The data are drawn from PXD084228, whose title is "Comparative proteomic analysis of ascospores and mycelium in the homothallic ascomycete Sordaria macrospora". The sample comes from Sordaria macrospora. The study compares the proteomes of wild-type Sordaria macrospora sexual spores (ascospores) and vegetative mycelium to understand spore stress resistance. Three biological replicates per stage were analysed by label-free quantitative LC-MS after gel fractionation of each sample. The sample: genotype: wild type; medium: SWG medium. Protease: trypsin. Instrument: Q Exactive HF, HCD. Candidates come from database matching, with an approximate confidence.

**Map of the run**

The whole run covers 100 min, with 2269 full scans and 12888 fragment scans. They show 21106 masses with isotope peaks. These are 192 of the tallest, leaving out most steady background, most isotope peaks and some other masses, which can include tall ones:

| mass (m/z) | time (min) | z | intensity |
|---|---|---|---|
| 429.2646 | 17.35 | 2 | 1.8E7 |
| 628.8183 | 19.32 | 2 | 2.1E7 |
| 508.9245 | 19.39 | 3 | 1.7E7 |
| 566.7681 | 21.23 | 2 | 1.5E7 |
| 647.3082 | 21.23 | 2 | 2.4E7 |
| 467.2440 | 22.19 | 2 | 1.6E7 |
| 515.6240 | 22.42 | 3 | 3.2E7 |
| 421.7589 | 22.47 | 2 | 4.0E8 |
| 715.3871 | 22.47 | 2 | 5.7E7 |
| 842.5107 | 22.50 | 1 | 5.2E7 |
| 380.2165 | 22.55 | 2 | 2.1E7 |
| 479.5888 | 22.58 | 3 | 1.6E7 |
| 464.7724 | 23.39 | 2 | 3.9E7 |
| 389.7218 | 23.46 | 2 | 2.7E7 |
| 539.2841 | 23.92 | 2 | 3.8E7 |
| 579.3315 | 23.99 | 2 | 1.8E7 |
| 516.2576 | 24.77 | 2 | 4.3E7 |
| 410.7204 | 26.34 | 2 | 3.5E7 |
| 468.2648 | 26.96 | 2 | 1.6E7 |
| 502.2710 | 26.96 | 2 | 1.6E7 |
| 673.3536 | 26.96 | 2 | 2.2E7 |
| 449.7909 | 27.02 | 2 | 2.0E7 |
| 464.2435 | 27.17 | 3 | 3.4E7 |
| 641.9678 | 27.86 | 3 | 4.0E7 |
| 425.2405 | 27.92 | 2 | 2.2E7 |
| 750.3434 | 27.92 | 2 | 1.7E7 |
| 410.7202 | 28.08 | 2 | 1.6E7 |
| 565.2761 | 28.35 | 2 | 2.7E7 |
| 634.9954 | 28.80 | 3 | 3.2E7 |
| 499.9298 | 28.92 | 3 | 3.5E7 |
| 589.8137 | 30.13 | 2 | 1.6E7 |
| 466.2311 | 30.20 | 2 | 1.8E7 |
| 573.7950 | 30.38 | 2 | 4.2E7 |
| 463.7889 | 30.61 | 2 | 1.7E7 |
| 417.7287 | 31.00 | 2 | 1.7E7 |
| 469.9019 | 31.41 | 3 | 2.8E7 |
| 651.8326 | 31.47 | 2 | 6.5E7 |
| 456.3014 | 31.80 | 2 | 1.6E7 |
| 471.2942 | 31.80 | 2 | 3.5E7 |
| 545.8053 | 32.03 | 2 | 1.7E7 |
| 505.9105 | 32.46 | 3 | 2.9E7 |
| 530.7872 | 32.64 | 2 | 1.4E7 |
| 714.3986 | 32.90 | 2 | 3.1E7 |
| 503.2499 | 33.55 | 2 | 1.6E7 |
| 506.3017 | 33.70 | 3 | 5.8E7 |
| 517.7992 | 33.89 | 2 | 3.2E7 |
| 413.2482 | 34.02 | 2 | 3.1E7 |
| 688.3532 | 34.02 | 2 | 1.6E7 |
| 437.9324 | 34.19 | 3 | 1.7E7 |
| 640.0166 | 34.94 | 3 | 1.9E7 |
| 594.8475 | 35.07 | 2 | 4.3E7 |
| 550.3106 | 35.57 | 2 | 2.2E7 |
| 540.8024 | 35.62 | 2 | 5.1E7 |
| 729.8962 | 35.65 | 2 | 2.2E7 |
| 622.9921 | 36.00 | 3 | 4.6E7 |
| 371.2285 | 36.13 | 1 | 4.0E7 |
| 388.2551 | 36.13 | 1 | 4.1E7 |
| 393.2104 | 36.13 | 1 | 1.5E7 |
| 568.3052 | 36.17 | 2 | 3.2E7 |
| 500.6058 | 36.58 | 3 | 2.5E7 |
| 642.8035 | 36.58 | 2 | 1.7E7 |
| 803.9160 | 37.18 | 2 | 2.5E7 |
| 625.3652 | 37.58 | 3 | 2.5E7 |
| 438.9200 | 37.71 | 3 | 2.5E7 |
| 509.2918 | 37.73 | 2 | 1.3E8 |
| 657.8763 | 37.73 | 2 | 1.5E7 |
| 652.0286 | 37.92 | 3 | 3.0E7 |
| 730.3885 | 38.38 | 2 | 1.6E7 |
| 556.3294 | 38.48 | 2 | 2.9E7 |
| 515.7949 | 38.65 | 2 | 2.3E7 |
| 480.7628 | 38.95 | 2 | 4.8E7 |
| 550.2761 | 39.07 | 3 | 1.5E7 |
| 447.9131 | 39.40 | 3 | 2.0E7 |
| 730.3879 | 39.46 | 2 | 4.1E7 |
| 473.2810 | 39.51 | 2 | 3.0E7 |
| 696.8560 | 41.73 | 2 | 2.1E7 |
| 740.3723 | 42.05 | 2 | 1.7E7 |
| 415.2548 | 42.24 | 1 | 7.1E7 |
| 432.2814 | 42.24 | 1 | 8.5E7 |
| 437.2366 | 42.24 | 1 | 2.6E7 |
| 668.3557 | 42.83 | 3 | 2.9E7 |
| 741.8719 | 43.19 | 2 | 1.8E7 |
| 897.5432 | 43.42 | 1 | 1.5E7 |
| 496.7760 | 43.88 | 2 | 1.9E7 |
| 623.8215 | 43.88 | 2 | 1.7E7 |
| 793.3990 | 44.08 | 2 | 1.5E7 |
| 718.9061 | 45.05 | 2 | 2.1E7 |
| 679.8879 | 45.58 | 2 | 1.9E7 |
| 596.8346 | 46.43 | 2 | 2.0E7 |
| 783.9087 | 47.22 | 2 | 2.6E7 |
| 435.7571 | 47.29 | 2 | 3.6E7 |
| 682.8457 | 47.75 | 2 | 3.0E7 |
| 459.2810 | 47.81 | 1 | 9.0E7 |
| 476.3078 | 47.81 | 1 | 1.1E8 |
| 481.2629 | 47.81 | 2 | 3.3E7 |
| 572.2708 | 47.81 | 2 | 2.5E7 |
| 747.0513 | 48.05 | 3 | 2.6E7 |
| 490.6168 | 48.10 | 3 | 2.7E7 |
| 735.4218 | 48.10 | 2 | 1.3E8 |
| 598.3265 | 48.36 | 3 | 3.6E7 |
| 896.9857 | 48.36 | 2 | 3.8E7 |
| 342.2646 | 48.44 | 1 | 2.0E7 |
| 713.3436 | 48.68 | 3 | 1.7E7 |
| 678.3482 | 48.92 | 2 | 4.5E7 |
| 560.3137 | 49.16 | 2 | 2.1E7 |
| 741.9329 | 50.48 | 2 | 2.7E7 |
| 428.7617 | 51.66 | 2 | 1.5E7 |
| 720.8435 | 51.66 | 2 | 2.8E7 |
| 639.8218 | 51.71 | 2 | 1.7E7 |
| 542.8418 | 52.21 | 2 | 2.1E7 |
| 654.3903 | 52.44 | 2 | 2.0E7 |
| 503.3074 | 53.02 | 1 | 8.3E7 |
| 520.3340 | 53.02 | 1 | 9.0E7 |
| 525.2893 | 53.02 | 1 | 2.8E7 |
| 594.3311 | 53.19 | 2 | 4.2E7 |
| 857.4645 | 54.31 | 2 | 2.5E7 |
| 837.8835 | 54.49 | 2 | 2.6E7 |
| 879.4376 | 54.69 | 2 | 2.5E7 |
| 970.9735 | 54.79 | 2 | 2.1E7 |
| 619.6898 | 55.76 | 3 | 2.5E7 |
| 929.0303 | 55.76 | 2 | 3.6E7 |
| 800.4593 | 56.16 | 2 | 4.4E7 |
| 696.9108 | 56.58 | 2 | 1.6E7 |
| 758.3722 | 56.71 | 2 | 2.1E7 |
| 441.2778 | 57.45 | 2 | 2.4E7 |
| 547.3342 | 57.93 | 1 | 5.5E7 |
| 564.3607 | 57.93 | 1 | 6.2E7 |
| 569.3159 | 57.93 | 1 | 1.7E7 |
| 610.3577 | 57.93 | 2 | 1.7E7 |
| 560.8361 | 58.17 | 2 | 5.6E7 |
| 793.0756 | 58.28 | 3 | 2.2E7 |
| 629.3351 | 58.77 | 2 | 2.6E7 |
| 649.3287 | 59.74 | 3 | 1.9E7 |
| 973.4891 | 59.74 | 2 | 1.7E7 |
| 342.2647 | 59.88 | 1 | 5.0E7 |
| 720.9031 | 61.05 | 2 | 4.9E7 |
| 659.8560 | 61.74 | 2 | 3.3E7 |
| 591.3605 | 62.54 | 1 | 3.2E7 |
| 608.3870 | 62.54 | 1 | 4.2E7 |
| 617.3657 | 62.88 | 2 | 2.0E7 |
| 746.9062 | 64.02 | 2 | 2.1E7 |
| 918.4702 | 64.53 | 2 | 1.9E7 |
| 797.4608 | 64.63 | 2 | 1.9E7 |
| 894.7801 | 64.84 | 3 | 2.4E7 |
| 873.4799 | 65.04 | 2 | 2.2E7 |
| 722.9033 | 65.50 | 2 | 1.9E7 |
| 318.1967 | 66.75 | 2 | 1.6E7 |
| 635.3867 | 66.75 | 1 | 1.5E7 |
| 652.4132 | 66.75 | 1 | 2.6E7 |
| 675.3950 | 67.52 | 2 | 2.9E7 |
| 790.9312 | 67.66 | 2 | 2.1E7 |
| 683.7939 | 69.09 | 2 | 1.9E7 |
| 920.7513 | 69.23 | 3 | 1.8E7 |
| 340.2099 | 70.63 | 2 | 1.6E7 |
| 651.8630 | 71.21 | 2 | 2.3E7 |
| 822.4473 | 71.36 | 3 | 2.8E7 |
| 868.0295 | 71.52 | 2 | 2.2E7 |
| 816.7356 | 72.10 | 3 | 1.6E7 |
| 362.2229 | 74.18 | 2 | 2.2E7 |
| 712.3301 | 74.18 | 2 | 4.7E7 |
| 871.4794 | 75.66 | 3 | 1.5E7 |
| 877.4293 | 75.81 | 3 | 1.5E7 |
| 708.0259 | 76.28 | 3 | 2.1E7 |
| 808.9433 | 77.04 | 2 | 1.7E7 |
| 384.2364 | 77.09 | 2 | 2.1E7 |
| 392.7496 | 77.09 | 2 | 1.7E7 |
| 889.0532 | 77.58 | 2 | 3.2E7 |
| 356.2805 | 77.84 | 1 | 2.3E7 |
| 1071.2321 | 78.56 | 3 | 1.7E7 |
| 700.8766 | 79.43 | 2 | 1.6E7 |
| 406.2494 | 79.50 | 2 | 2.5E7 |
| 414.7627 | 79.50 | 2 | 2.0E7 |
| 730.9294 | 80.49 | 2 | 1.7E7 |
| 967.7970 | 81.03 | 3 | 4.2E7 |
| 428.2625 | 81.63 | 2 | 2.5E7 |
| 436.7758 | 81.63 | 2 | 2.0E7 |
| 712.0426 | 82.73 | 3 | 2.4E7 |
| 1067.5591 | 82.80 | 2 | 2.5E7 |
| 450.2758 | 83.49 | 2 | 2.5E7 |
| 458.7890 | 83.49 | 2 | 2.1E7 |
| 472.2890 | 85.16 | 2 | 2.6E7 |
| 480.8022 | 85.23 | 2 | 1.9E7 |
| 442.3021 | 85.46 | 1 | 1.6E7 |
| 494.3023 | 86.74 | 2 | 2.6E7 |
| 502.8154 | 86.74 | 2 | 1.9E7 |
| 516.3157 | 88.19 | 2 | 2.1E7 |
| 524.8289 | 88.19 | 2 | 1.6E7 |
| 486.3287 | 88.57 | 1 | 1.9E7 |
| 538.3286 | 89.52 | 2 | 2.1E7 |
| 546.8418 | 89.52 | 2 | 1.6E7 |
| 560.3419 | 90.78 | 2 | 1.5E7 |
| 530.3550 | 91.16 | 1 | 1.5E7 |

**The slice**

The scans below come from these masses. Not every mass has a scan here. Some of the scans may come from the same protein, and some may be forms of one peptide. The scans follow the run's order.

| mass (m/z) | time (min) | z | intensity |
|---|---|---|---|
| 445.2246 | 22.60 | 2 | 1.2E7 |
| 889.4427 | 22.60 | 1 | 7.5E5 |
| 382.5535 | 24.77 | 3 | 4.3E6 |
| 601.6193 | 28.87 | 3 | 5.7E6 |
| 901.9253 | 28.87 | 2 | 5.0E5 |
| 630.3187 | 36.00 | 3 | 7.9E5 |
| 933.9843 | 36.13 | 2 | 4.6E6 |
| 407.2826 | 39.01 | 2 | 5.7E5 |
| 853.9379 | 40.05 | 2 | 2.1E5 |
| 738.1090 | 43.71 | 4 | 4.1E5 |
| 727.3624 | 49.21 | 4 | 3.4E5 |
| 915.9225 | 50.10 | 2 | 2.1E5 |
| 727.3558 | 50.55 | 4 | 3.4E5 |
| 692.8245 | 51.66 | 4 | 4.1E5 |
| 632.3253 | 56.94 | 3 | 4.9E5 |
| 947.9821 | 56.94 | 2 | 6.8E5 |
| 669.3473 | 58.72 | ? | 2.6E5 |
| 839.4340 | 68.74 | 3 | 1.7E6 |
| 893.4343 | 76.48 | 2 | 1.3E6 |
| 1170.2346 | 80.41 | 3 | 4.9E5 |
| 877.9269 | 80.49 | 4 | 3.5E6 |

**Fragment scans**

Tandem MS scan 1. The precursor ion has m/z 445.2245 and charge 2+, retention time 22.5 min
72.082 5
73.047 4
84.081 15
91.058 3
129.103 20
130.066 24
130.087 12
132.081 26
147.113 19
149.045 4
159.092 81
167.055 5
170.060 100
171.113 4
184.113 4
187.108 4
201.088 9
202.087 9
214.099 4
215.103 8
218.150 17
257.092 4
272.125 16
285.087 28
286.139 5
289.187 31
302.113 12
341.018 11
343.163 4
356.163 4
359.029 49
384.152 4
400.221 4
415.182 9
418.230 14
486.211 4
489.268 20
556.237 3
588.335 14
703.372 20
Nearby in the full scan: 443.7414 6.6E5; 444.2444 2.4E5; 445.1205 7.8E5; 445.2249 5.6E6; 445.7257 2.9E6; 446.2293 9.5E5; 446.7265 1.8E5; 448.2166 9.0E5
Peak annotations: 147.113 -> y1 +K, 218.150 -> y2 +A, 289.187 -> y3 +A, 418.230 -> y4 +E, 489.268 -> y5 +A, 588.335 -> y6 +V, 302.113 -> b2 +WD, 129.103 -> y1-H2O, 130.087 -> y1-NH3, 400.221 -> y4-H2O, 272.125 -> internal-AEA, 286.139 -> internal-DVA, 343.163 -> internal-AEAA, 415.182 -> internal-DVAE, 72.082 -> Imm-V, 84.081 -> Imm-K-NH3, 159.092 -> Imm-W
Peptide: WDVAEAAK (0.99)

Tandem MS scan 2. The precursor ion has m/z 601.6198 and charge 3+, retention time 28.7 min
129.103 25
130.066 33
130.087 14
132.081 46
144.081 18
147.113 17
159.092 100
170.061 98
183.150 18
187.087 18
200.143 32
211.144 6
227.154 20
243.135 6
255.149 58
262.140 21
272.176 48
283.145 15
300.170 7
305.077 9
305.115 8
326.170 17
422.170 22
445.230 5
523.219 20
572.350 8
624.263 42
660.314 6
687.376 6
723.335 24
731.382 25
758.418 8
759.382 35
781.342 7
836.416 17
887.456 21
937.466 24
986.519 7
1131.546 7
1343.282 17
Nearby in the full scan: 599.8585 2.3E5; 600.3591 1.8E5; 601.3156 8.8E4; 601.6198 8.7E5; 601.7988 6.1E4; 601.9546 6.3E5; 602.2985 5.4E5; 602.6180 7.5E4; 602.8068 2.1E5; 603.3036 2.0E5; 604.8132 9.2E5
Peak annotations: 147.113 -> y1 +K, 262.140 -> y2 +D, 422.170 -> y3 +C[Carbamidomethyl], 523.219 -> y4 +T, 624.263 -> y5 +T, 723.335 -> y6 +V, 836.416 -> y7 +L, 937.466 -> y8 +T, 1131.546 -> y10 +GH, 300.170 -> b2 +WL, 129.103 -> y1-H2O, 130.087 -> y1-NH3, 272.176 -> a2, 159.092 -> Imm-W
Peptide: WLEDQGHTLVTTC[Carbamidomethyl]DK (0.99)

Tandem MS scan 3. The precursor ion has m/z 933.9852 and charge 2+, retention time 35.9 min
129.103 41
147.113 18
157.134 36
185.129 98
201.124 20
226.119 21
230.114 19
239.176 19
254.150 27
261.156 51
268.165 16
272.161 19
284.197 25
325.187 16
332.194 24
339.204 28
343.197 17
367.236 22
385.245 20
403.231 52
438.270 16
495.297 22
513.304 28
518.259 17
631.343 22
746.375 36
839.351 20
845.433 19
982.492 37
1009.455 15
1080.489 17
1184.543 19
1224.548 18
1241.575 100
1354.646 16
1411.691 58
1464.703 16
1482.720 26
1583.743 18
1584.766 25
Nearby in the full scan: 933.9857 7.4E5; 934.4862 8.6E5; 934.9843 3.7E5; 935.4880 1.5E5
Peak annotations: 147.113 -> y1 +K, 261.156 -> y2 +N, 332.194 -> y3 +A, 403.231 -> y4 +A, 518.259 -> y5 +D, 631.343 -> y6 +L, 746.375 -> y7 +D, 845.433 -> y8 +V, 982.492 -> y9 +H, 1184.543 -> y11 +SD, 1241.575 -> y12 +G, 1411.691 -> y14 +GI, 1482.720 -> y15 +A, 185.129 -> b2 +LA, 284.197 -> b3 +V, 385.245 -> b4 +T, 513.304 -> b6 +AG, 129.103 -> y1-H2O, 1080.489 -> y10-NH3, 1224.548 -> y12-NH3, 1464.703 -> y15-H2O, 367.236 -> b4-H2O, 438.270 -> b5-H2O, 495.297 -> b6-H2O, 157.134 -> a2, 201.124 -> internal-VT, 230.114 -> internal-TAG, 254.150 -> internal-AVT-H2O, 272.161 -> internal-AVT, 343.197 -> internal-AVTA
Peptide: LAVTAGIGSDHVDLDAANK (0.99)

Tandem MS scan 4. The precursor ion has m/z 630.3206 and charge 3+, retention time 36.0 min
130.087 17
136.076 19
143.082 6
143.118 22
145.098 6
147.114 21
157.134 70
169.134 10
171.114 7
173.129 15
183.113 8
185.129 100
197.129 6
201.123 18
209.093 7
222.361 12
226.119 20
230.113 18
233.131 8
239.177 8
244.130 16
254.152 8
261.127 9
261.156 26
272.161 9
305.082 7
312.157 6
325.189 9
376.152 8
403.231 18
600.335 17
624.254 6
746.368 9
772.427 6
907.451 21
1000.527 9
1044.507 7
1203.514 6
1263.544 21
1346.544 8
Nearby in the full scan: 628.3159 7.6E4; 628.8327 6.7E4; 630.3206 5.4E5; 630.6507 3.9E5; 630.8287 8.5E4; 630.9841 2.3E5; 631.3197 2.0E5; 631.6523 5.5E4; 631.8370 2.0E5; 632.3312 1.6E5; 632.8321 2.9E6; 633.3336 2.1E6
Peak annotations: no assignments
Peptide: unknown

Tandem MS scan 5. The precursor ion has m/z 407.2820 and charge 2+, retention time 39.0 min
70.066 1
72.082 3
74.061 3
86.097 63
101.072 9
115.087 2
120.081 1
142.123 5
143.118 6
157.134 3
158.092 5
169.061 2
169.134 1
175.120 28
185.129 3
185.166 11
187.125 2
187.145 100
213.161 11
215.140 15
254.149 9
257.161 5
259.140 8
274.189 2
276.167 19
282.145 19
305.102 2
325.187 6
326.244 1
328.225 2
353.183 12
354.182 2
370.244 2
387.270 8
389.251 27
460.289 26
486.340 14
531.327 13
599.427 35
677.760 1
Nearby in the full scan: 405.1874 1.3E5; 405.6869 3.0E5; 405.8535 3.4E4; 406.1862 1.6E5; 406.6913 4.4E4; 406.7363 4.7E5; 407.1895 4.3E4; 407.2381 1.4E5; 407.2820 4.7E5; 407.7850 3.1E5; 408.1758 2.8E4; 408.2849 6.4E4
Peak annotations: 175.120 -> y1 +R, 274.189 -> y2 +V, 387.270 -> y3 +L, 486.340 -> y4 +V, 599.427 -> y5 +L, 215.140 -> b2 +TI, 328.225 -> b3 +L, 158.092 -> y1-NH3, 257.161 -> y2-NH3, 370.244 -> y3-NH3, 74.061 -> a1, 187.145 -> a2, 185.166 -> internal-LV-CO, 213.161 -> internal-LV, 326.244 -> internal-ILV, 72.082 -> Imm-V, 86.097 -> Imm-L/I
Peptide: TILVLVR (0.98)

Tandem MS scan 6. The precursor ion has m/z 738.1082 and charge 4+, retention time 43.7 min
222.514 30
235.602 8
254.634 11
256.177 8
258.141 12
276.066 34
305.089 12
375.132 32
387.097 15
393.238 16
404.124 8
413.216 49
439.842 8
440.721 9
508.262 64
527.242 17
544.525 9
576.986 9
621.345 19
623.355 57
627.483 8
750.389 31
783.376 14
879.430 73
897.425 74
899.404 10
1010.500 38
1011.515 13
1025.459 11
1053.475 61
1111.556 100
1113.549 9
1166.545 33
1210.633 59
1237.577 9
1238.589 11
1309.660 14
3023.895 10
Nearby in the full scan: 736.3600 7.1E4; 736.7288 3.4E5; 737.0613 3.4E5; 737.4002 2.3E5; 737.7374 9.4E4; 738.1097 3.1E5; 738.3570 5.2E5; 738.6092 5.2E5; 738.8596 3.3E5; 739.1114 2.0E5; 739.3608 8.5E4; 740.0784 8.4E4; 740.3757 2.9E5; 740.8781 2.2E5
Peak annotations: no assignments
Peptide: none found

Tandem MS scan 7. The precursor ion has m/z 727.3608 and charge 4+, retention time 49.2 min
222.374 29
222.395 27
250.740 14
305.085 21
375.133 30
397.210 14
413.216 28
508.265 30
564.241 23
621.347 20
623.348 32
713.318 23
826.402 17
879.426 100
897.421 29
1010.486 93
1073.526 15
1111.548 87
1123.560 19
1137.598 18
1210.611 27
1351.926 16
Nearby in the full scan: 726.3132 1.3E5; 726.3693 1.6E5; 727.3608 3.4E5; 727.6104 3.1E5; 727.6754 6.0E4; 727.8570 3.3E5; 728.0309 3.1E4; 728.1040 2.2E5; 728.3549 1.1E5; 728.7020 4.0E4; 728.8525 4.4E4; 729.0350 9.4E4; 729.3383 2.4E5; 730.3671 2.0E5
Peak annotations: 413.216 -> y3 +HEK, 623.348 -> y5 +PL, 897.421 -> y7 +NC[Carbamidomethyl], 1111.548 -> y9 +TI, 1210.611 -> y10 +V, 508.265 -> b4, 621.347 -> b5 +L, 879.426 -> b7 +EE, 1010.486 -> b8 +M, 1123.560 -> b9 +L, 375.133 -> internal-C[Carbamidomethyl]DV
Peptide: RVHDLEEMLAQC[Carbamidomethyl]DVVTINC[Carbamidomethyl]PLHEK (0.90)

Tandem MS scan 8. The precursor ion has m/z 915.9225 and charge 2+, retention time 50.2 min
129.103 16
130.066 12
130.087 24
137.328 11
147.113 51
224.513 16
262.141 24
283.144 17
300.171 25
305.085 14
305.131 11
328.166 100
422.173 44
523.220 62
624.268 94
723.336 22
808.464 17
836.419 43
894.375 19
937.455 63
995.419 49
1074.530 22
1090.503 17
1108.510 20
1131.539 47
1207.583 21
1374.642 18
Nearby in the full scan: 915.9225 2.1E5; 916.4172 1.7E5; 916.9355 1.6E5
Relative to scan 2, this peptide measures about 27.99 Da heavier. Shared peaks include that scan's y1, y2, y3, y4, y5, y6, y7 and y10. Moved by the same mass: scan 2's b2 to 328.166.
Peak annotations: 147.113 -> y1 +K, 262.141 -> y2 +D, 422.173 -> y3 +C[Carbamidomethyl], 523.220 -> y4 +T, 624.268 -> y5 +T, 723.336 -> y6 +V, 836.419 -> y7 +L, 1074.530 -> y9 +HT, 1131.539 -> y10 +G, 1374.642 -> y12 +DQ, 328.166 -> b2 +[Formyl]-WL, 894.375 -> b7, 995.419 -> b8 +T, 1108.510 -> b9 +L, 1207.583 -> b10 +V, 129.103 -> y1-H2O, 130.087 -> y1-NH3, 1090.503 -> b9-H2O, 300.171 -> a2
Peptide: [Formyl]-WLEDQGHTLVTTC[Carbamidomethyl]DK (0.80)

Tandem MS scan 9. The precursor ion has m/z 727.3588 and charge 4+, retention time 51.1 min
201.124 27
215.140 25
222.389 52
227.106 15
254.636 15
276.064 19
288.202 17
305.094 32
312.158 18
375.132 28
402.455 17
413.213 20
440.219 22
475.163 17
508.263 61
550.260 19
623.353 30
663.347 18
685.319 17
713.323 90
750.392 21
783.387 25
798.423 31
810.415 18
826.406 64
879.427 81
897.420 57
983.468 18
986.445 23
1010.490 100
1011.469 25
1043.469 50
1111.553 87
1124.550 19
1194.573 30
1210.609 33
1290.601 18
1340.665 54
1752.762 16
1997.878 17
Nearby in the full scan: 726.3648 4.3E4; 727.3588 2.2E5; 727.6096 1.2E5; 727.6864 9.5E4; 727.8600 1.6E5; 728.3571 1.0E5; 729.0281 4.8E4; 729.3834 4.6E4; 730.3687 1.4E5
Same precursor as scan 7, but 2 min later. Shared peaks include scan 7's b4, b7, b8, y3, y5, y7, y9 and y10.
Peak annotations: 413.213 -> y3 +HEK, 623.353 -> y5 +PL, 783.387 -> y6 +C[Carbamidomethyl], 897.420 -> y7 +N, 1111.553 -> y9 +TI, 1210.609 -> y10 +V, 508.263 -> b4, 254.636 -> b4^2, 750.392 -> b6 +LE, 879.427 -> b7 +E, 440.219 -> b7^2, 1010.490 -> b8 +M, 1194.573 -> b10 +LA, 201.124 -> internal-VT, 215.140 -> internal-TI, 276.064 -> internal-C[Carbamidomethyl]D, 375.132 -> internal-C[Carbamidomethyl]DV, 475.163 -> internal-AQC[Carbamidomethyl]D
Peptide: RVHDLEEMLAQC[Carbamidomethyl]DVVTINC[Carbamidomethyl]PLHEK (0.90)

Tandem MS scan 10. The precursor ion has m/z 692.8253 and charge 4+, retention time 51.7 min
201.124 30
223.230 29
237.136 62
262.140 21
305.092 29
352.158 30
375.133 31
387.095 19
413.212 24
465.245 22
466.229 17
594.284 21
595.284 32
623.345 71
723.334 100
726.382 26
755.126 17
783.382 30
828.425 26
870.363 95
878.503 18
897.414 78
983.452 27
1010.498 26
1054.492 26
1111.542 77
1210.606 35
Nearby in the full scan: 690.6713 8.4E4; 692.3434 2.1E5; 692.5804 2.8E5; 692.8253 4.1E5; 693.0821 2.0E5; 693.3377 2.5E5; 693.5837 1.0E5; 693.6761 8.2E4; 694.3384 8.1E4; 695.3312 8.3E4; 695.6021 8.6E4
Peak annotations: 413.212 -> y3 +HEK, 623.345 -> y5 +PL, 783.382 -> y6 +C[Carbamidomethyl], 897.414 -> y7 +N, 1010.498 -> y8 +I, 1111.542 -> y9 +T, 1210.606 -> y10 +V, 595.284 -> y15^3, 237.136 -> b2 +VH, 352.158 -> b3 +D, 465.245 -> b4 +L, 594.284 -> b5 +E, 723.334 -> b6 +E, 870.363 -> b7 +M[Oxidation], 983.452 -> b8 +L, 1054.492 -> b9 +A, 201.124 -> internal-VT, 375.133 -> internal-C[Carbamidomethyl]DV
Peptide: VHDLEEM[Oxidation]LAQC[Carbamidomethyl]DVVTINC[Carbamidomethyl]PLHEK with an M+2 precursor (0.45); or VHDLEEM[Oxidation]LAQ[Deamidated]C[Carbamidomethyl]DVVTINC[Carbamidomethyl]PLHEK with an M+1 precursor (0.40)

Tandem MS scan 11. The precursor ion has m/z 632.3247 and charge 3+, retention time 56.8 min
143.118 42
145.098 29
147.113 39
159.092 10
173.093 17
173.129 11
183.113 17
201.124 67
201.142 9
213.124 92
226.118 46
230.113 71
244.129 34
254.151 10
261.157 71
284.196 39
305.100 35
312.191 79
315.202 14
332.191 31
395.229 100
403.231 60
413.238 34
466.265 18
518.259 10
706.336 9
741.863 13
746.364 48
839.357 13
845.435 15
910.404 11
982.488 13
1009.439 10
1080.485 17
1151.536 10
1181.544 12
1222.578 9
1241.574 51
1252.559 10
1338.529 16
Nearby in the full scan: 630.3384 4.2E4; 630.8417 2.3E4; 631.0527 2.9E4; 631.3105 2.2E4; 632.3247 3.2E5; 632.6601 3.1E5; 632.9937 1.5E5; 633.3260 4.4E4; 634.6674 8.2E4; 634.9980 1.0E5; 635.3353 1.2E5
Against scan 3, this peptide measures about 28.00 Da heavier. Shared peaks include that scan's y2, y3, y4, y5, y7, y8, y9 and y12. Moved by the same mass: that scan's b2 to 213.124, b3 to 312.191, b4 to 413.238.
Peak annotations: 147.113 -> y1 +K, 261.157 -> y2 +N, 332.191 -> y3 +A, 403.231 -> y4 +A, 518.259 -> y5 +D, 746.364 -> y7 +DL, 845.435 -> y8 +V, 982.488 -> y9 +H, 1241.574 -> y12 +GSD, 706.336 -> y14^2 +GI, 741.863 -> y15^2 +A, 213.124 -> b2 +[Formyl]-LA, 312.191 -> b3 +V, 413.238 -> b4 +T, 244.129 -> y2-NH3, 1080.485 -> y10-NH3, 395.229 -> b4-H2O, 466.265 -> b5-H2O, 284.196 -> a3, 145.098 -> internal-TA-CO, 173.093 -> internal-TA, 173.129 -> internal-VT-CO, 183.113 -> internal-VT-H2O, 201.124 -> internal-VT, 230.113 -> internal-TAG
Peptide: [Formyl]-LAVTAGIGSDHVDLDAANK (0.90)

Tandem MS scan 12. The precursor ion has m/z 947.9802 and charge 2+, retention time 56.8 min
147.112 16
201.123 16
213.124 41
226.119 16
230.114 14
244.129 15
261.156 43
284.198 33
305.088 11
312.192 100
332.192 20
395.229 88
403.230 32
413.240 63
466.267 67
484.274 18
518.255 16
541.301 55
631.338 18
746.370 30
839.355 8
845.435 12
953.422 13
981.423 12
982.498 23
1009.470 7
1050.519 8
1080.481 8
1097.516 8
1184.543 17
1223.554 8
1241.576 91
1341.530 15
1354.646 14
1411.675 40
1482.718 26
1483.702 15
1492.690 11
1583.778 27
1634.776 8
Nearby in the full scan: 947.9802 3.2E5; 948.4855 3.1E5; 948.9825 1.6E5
The same neutral mass as scan 11, in a different charge state and at about the same time. Shared peaks include that scan's y2, y3, y4, y5, y7, y8, y9 and y12.
Peak annotations: 147.112 -> y1 +K, 261.156 -> y2 +N, 332.192 -> y3 +A, 403.230 -> y4 +A, 518.255 -> y5 +D, 631.338 -> y6 +L, 746.370 -> y7 +D, 845.435 -> y8 +V, 982.498 -> y9 +H, 1097.516 -> y10 +D, 1184.543 -> y11 +S, 1241.576 -> y12 +G, 1354.646 -> y13 +I, 1411.675 -> y14 +G, 1482.718 -> y15 +A, 1583.778 -> y16 +T, 213.124 -> b2 +[Formyl]-LA, 312.192 -> b3 +V, 413.240 -> b4 +T, 484.274 -> b5 +A, 541.301 -> b6 +G, 1050.519 -> b11, 1634.776 -> b17, 244.129 -> y2-NH3, 1080.481 -> y10-NH3, 1223.554 -> y12-H2O, 395.229 -> b4-H2O, 466.267 -> b5-H2O, 284.198 -> a3, 201.123 -> internal-VT, 230.114 -> internal-TAG
Peptide: [Formyl]-LAVTAGIGSDHVDLDAANK (0.90)

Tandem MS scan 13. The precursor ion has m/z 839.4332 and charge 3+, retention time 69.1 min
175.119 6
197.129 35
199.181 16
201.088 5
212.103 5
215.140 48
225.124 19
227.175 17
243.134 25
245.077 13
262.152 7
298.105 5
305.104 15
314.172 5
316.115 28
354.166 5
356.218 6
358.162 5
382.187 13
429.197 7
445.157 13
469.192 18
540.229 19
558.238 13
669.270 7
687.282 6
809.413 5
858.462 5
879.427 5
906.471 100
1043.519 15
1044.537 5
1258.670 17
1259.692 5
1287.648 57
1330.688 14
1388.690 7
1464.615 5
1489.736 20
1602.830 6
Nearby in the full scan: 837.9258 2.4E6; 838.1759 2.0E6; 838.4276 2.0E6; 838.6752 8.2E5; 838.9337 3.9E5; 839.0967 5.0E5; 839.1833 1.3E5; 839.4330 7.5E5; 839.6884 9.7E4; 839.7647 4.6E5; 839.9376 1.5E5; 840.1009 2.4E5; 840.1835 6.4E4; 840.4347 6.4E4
Peak annotations: 175.119 -> y1 +R, 809.413 -> y7, 906.471 -> y8 +P, 1043.519 -> y9 +H, 1287.648 -> y11 +PF, 1388.690 -> y12 +T, 1489.736 -> y13 +T, 1602.830 -> y14 +I, 858.462 -> y15^2 +I, 243.134 -> b2 +EL, 558.238 -> b5 +EDA, 687.282 -> b6 +E, 225.124 -> b2-H2O, 354.166 -> b3-H2O, 469.192 -> b4-H2O, 540.229 -> b5-H2O, 669.270 -> b6-H2O, 215.140 -> a2, 199.181 -> internal-II-CO, 201.088 -> internal-AE, 227.175 -> internal-II, 245.077 -> internal-ED, 298.105 -> internal-EDA-H2O, 314.172 -> internal-AEI, 316.115 -> internal-EDA, 356.218 -> internal-EII, 358.162 -> internal-LED, 382.187 -> internal-PFH, 429.197 -> internal-LEDA, 445.157 -> internal-EDAE
Peptide: ELEDAEIIITTPFHPGYLTAER with an M+1 precursor (0.99)

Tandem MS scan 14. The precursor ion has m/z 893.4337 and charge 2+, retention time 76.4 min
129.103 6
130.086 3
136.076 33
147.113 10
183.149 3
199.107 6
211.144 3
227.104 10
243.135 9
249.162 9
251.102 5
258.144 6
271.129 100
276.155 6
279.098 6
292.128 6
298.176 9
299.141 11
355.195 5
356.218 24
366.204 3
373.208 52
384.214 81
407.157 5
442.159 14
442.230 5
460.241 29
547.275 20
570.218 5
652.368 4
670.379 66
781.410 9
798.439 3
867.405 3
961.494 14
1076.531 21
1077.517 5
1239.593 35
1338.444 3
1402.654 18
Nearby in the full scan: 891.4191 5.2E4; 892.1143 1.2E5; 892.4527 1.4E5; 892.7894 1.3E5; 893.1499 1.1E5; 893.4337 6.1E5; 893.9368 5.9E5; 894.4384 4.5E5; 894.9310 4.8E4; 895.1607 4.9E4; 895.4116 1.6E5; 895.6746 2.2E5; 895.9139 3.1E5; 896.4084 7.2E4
Peak annotations: 147.113 -> y1 +K, 276.155 -> y2 +E, 373.208 -> y3 +P, 460.241 -> y4 +S, 670.379 -> y6 +PL, 798.439 -> y7 +Q, 961.494 -> y8 +Y, 1076.531 -> y9 +D, 1239.593 -> y10 +Y, 1402.654 -> y11 +Y, 271.129 -> b2 +[Formyl]-EL, 384.214 -> b3 +L, 547.275 -> b4 +Y, 129.103 -> y1-H2O, 130.086 -> y1-NH3, 258.144 -> y2-H2O, 355.195 -> y3-H2O, 442.230 -> y4-H2O, 652.368 -> y6-H2O, 781.410 -> y7-NH3, 366.204 -> b3-H2O, 243.135 -> a2, 356.218 -> a3, 183.149 -> internal-PL-CO, 199.107 -> internal-PE-CO, 211.144 -> internal-PL, 227.104 -> internal-PE, 251.102 -> internal-YD-CO, 279.098 -> internal-YD, 292.128 -> internal-YQ, 298.176 -> internal-PLS, 407.157 -> internal-DYQ, 442.159 -> internal-YYD, 570.218 -> internal-YDYQ, 136.076 -> Imm-Y
Peptide: [Formyl]-ELLYYDYQPLSPEK (0.90)

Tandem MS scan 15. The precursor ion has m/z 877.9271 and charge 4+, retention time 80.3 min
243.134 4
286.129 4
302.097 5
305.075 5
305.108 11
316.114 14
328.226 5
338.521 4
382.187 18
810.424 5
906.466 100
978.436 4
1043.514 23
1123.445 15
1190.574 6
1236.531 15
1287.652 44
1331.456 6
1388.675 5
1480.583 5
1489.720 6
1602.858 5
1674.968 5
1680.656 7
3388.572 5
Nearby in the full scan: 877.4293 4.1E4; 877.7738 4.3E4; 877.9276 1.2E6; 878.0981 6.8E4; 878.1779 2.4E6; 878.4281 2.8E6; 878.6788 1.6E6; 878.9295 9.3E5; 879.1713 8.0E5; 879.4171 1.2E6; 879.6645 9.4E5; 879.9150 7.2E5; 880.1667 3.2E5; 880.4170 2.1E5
Peak annotations: 906.466 -> y8, 1043.514 -> y9 +H, 1190.574 -> y10 +F, 1287.652 -> y11 +P, 1388.675 -> y12 +T, 1489.720 -> y13 +T, 1602.858 -> y14 +I, 302.097 -> b3 +DGE, 1123.445 -> b10, 1236.531 -> b11 +L, 1480.583 -> b13 +ED, 1680.656 -> b15 +AE
Peptide: DGENSTFDKELEDAEIIITTPFHPGYLTAER (0.90)

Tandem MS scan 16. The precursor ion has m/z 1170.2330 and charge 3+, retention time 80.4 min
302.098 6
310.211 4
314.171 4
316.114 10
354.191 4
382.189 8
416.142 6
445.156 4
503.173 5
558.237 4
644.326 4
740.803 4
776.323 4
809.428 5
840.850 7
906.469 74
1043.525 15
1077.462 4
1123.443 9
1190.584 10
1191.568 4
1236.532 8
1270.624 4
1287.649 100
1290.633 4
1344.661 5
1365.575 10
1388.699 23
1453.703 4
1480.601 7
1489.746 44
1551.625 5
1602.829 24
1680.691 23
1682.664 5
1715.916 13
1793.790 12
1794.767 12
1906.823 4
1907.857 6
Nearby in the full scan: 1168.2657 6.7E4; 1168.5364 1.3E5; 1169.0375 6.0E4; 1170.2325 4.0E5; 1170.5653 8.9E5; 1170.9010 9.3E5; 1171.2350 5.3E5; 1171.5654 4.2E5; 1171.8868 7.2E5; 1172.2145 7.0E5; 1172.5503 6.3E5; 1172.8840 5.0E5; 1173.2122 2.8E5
The same neutral mass as scan 15, at another charge and at about the same time. The peaks in common include scan 15's b15, y8, y9, y10, y11, y12, y13 and y14.
Peak annotations: 809.428 -> y7, 906.469 -> y8 +P, 1043.525 -> y9 +H, 1190.584 -> y10 +F, 1287.649 -> y11 +P, 644.326 -> y11^2, 1388.699 -> y12 +T, 1489.746 -> y13 +T, 1602.829 -> y14 +I, 1715.916 -> y15 +I, 302.098 -> b3 +DGE, 416.142 -> b4 +N, 503.173 -> b5 +S, 1123.443 -> b10, 1236.532 -> b11 +L, 1365.575 -> b12 +E, 1480.601 -> b13 +D, 740.803 -> b13^2, 1551.625 -> b14 +A, 776.323 -> b14^2, 1680.691 -> b15 +E, 840.850 -> b15^2, 1793.790 -> b16 +I, 1906.823 -> b17 +I, 1270.624 -> y11-NH3, 314.171 -> internal-AEI, 316.114 -> internal-EDA, 382.189 -> internal-PFH, 445.156 -> internal-EDAE
Peptide: DGENSTFDKELEDAEIIITTPFHPGYLTAER (0.99)

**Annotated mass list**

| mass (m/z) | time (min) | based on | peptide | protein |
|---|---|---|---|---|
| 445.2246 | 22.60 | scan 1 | WDVAEAAK | Formate dehydrogenase (A0A8S9A2M9) |
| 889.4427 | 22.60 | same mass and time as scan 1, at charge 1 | WDVAEAAK | Formate dehydrogenase (A0A8S9A2M9) |
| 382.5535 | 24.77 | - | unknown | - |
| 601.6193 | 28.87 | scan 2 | WLEDQGHTLVTTC[Carbamidomethyl]DK | Formate dehydrogenase (A0A8S9A2M9) |
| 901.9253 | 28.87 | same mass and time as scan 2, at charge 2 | WLEDQGHTLVTTC[Carbamidomethyl]DK | Formate dehydrogenase (A0A8S9A2M9) |
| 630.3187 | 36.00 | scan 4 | unknown | - |
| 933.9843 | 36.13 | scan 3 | LAVTAGIGSDHVDLDAANK | Formate dehydrogenase (A0A8S9A2M9) |
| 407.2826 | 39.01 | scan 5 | TILVLVR | Formate dehydrogenase (A0A8S9A2M9) |
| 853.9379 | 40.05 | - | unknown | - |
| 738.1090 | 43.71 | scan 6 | unknown | - |
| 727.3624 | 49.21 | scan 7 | RVHDLEEMLAQC[Carbamidomethyl]DVVTINC[Carbamidomethyl]PLHEK | Formate dehydrogenase (A0A8S9A2M9) |
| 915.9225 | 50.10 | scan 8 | [Formyl]-WLEDQGHTLVTTC[Carbamidomethyl]DK (uncertain) | Formate dehydrogenase (A0A8S9A2M9), if the peptide is right |
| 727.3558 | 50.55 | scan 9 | RVHDLEEMLAQC[Carbamidomethyl]DVVTINC[Carbamidomethyl]PLHEK | Formate dehydrogenase (A0A8S9A2M9) |
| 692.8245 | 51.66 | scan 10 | VHDLEEM[Oxidation]LAQC[Carbamidomethyl]DVVTINC[Carbamidomethyl]PLHEK with an M+2 precursor (uncertain) | Formate dehydrogenase (A0A8S9A2M9) |
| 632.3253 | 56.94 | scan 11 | [Formyl]-LAVTAGIGSDHVDLDAANK | Formate dehydrogenase (A0A8S9A2M9) |
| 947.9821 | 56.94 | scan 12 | [Formyl]-LAVTAGIGSDHVDLDAANK | Formate dehydrogenase (A0A8S9A2M9) |
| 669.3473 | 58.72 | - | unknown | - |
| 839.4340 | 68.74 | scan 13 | ELEDAEIIITTPFHPGYLTAER with an M+1 precursor | Formate dehydrogenase (A0A8S9A2M9) |
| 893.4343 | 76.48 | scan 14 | [Formyl]-ELLYYDYQPLSPEK | Formate dehydrogenase (A0A8S9A2M9) |
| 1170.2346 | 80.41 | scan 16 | DGENSTFDKELEDAEIIITTPFHPGYLTAER | Formate dehydrogenase (A0A8S9A2M9) |
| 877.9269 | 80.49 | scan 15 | DGENSTFDKELEDAEIIITTPFHPGYLTAER | Formate dehydrogenase (A0A8S9A2M9) |

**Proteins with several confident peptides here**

- Scans 1, 2, 3, 5, 7, 9, 10, 11, 12, 13, 14, 15 and 16: 9 peptides of Formate dehydrogenase (SMACR_02657, A0A8S9A2M9). These scans cover residues 107-152, 161-179, 204-210, 224-231, 264-277 and 285-308 of its 450 residues. Scan 8 may belong here too.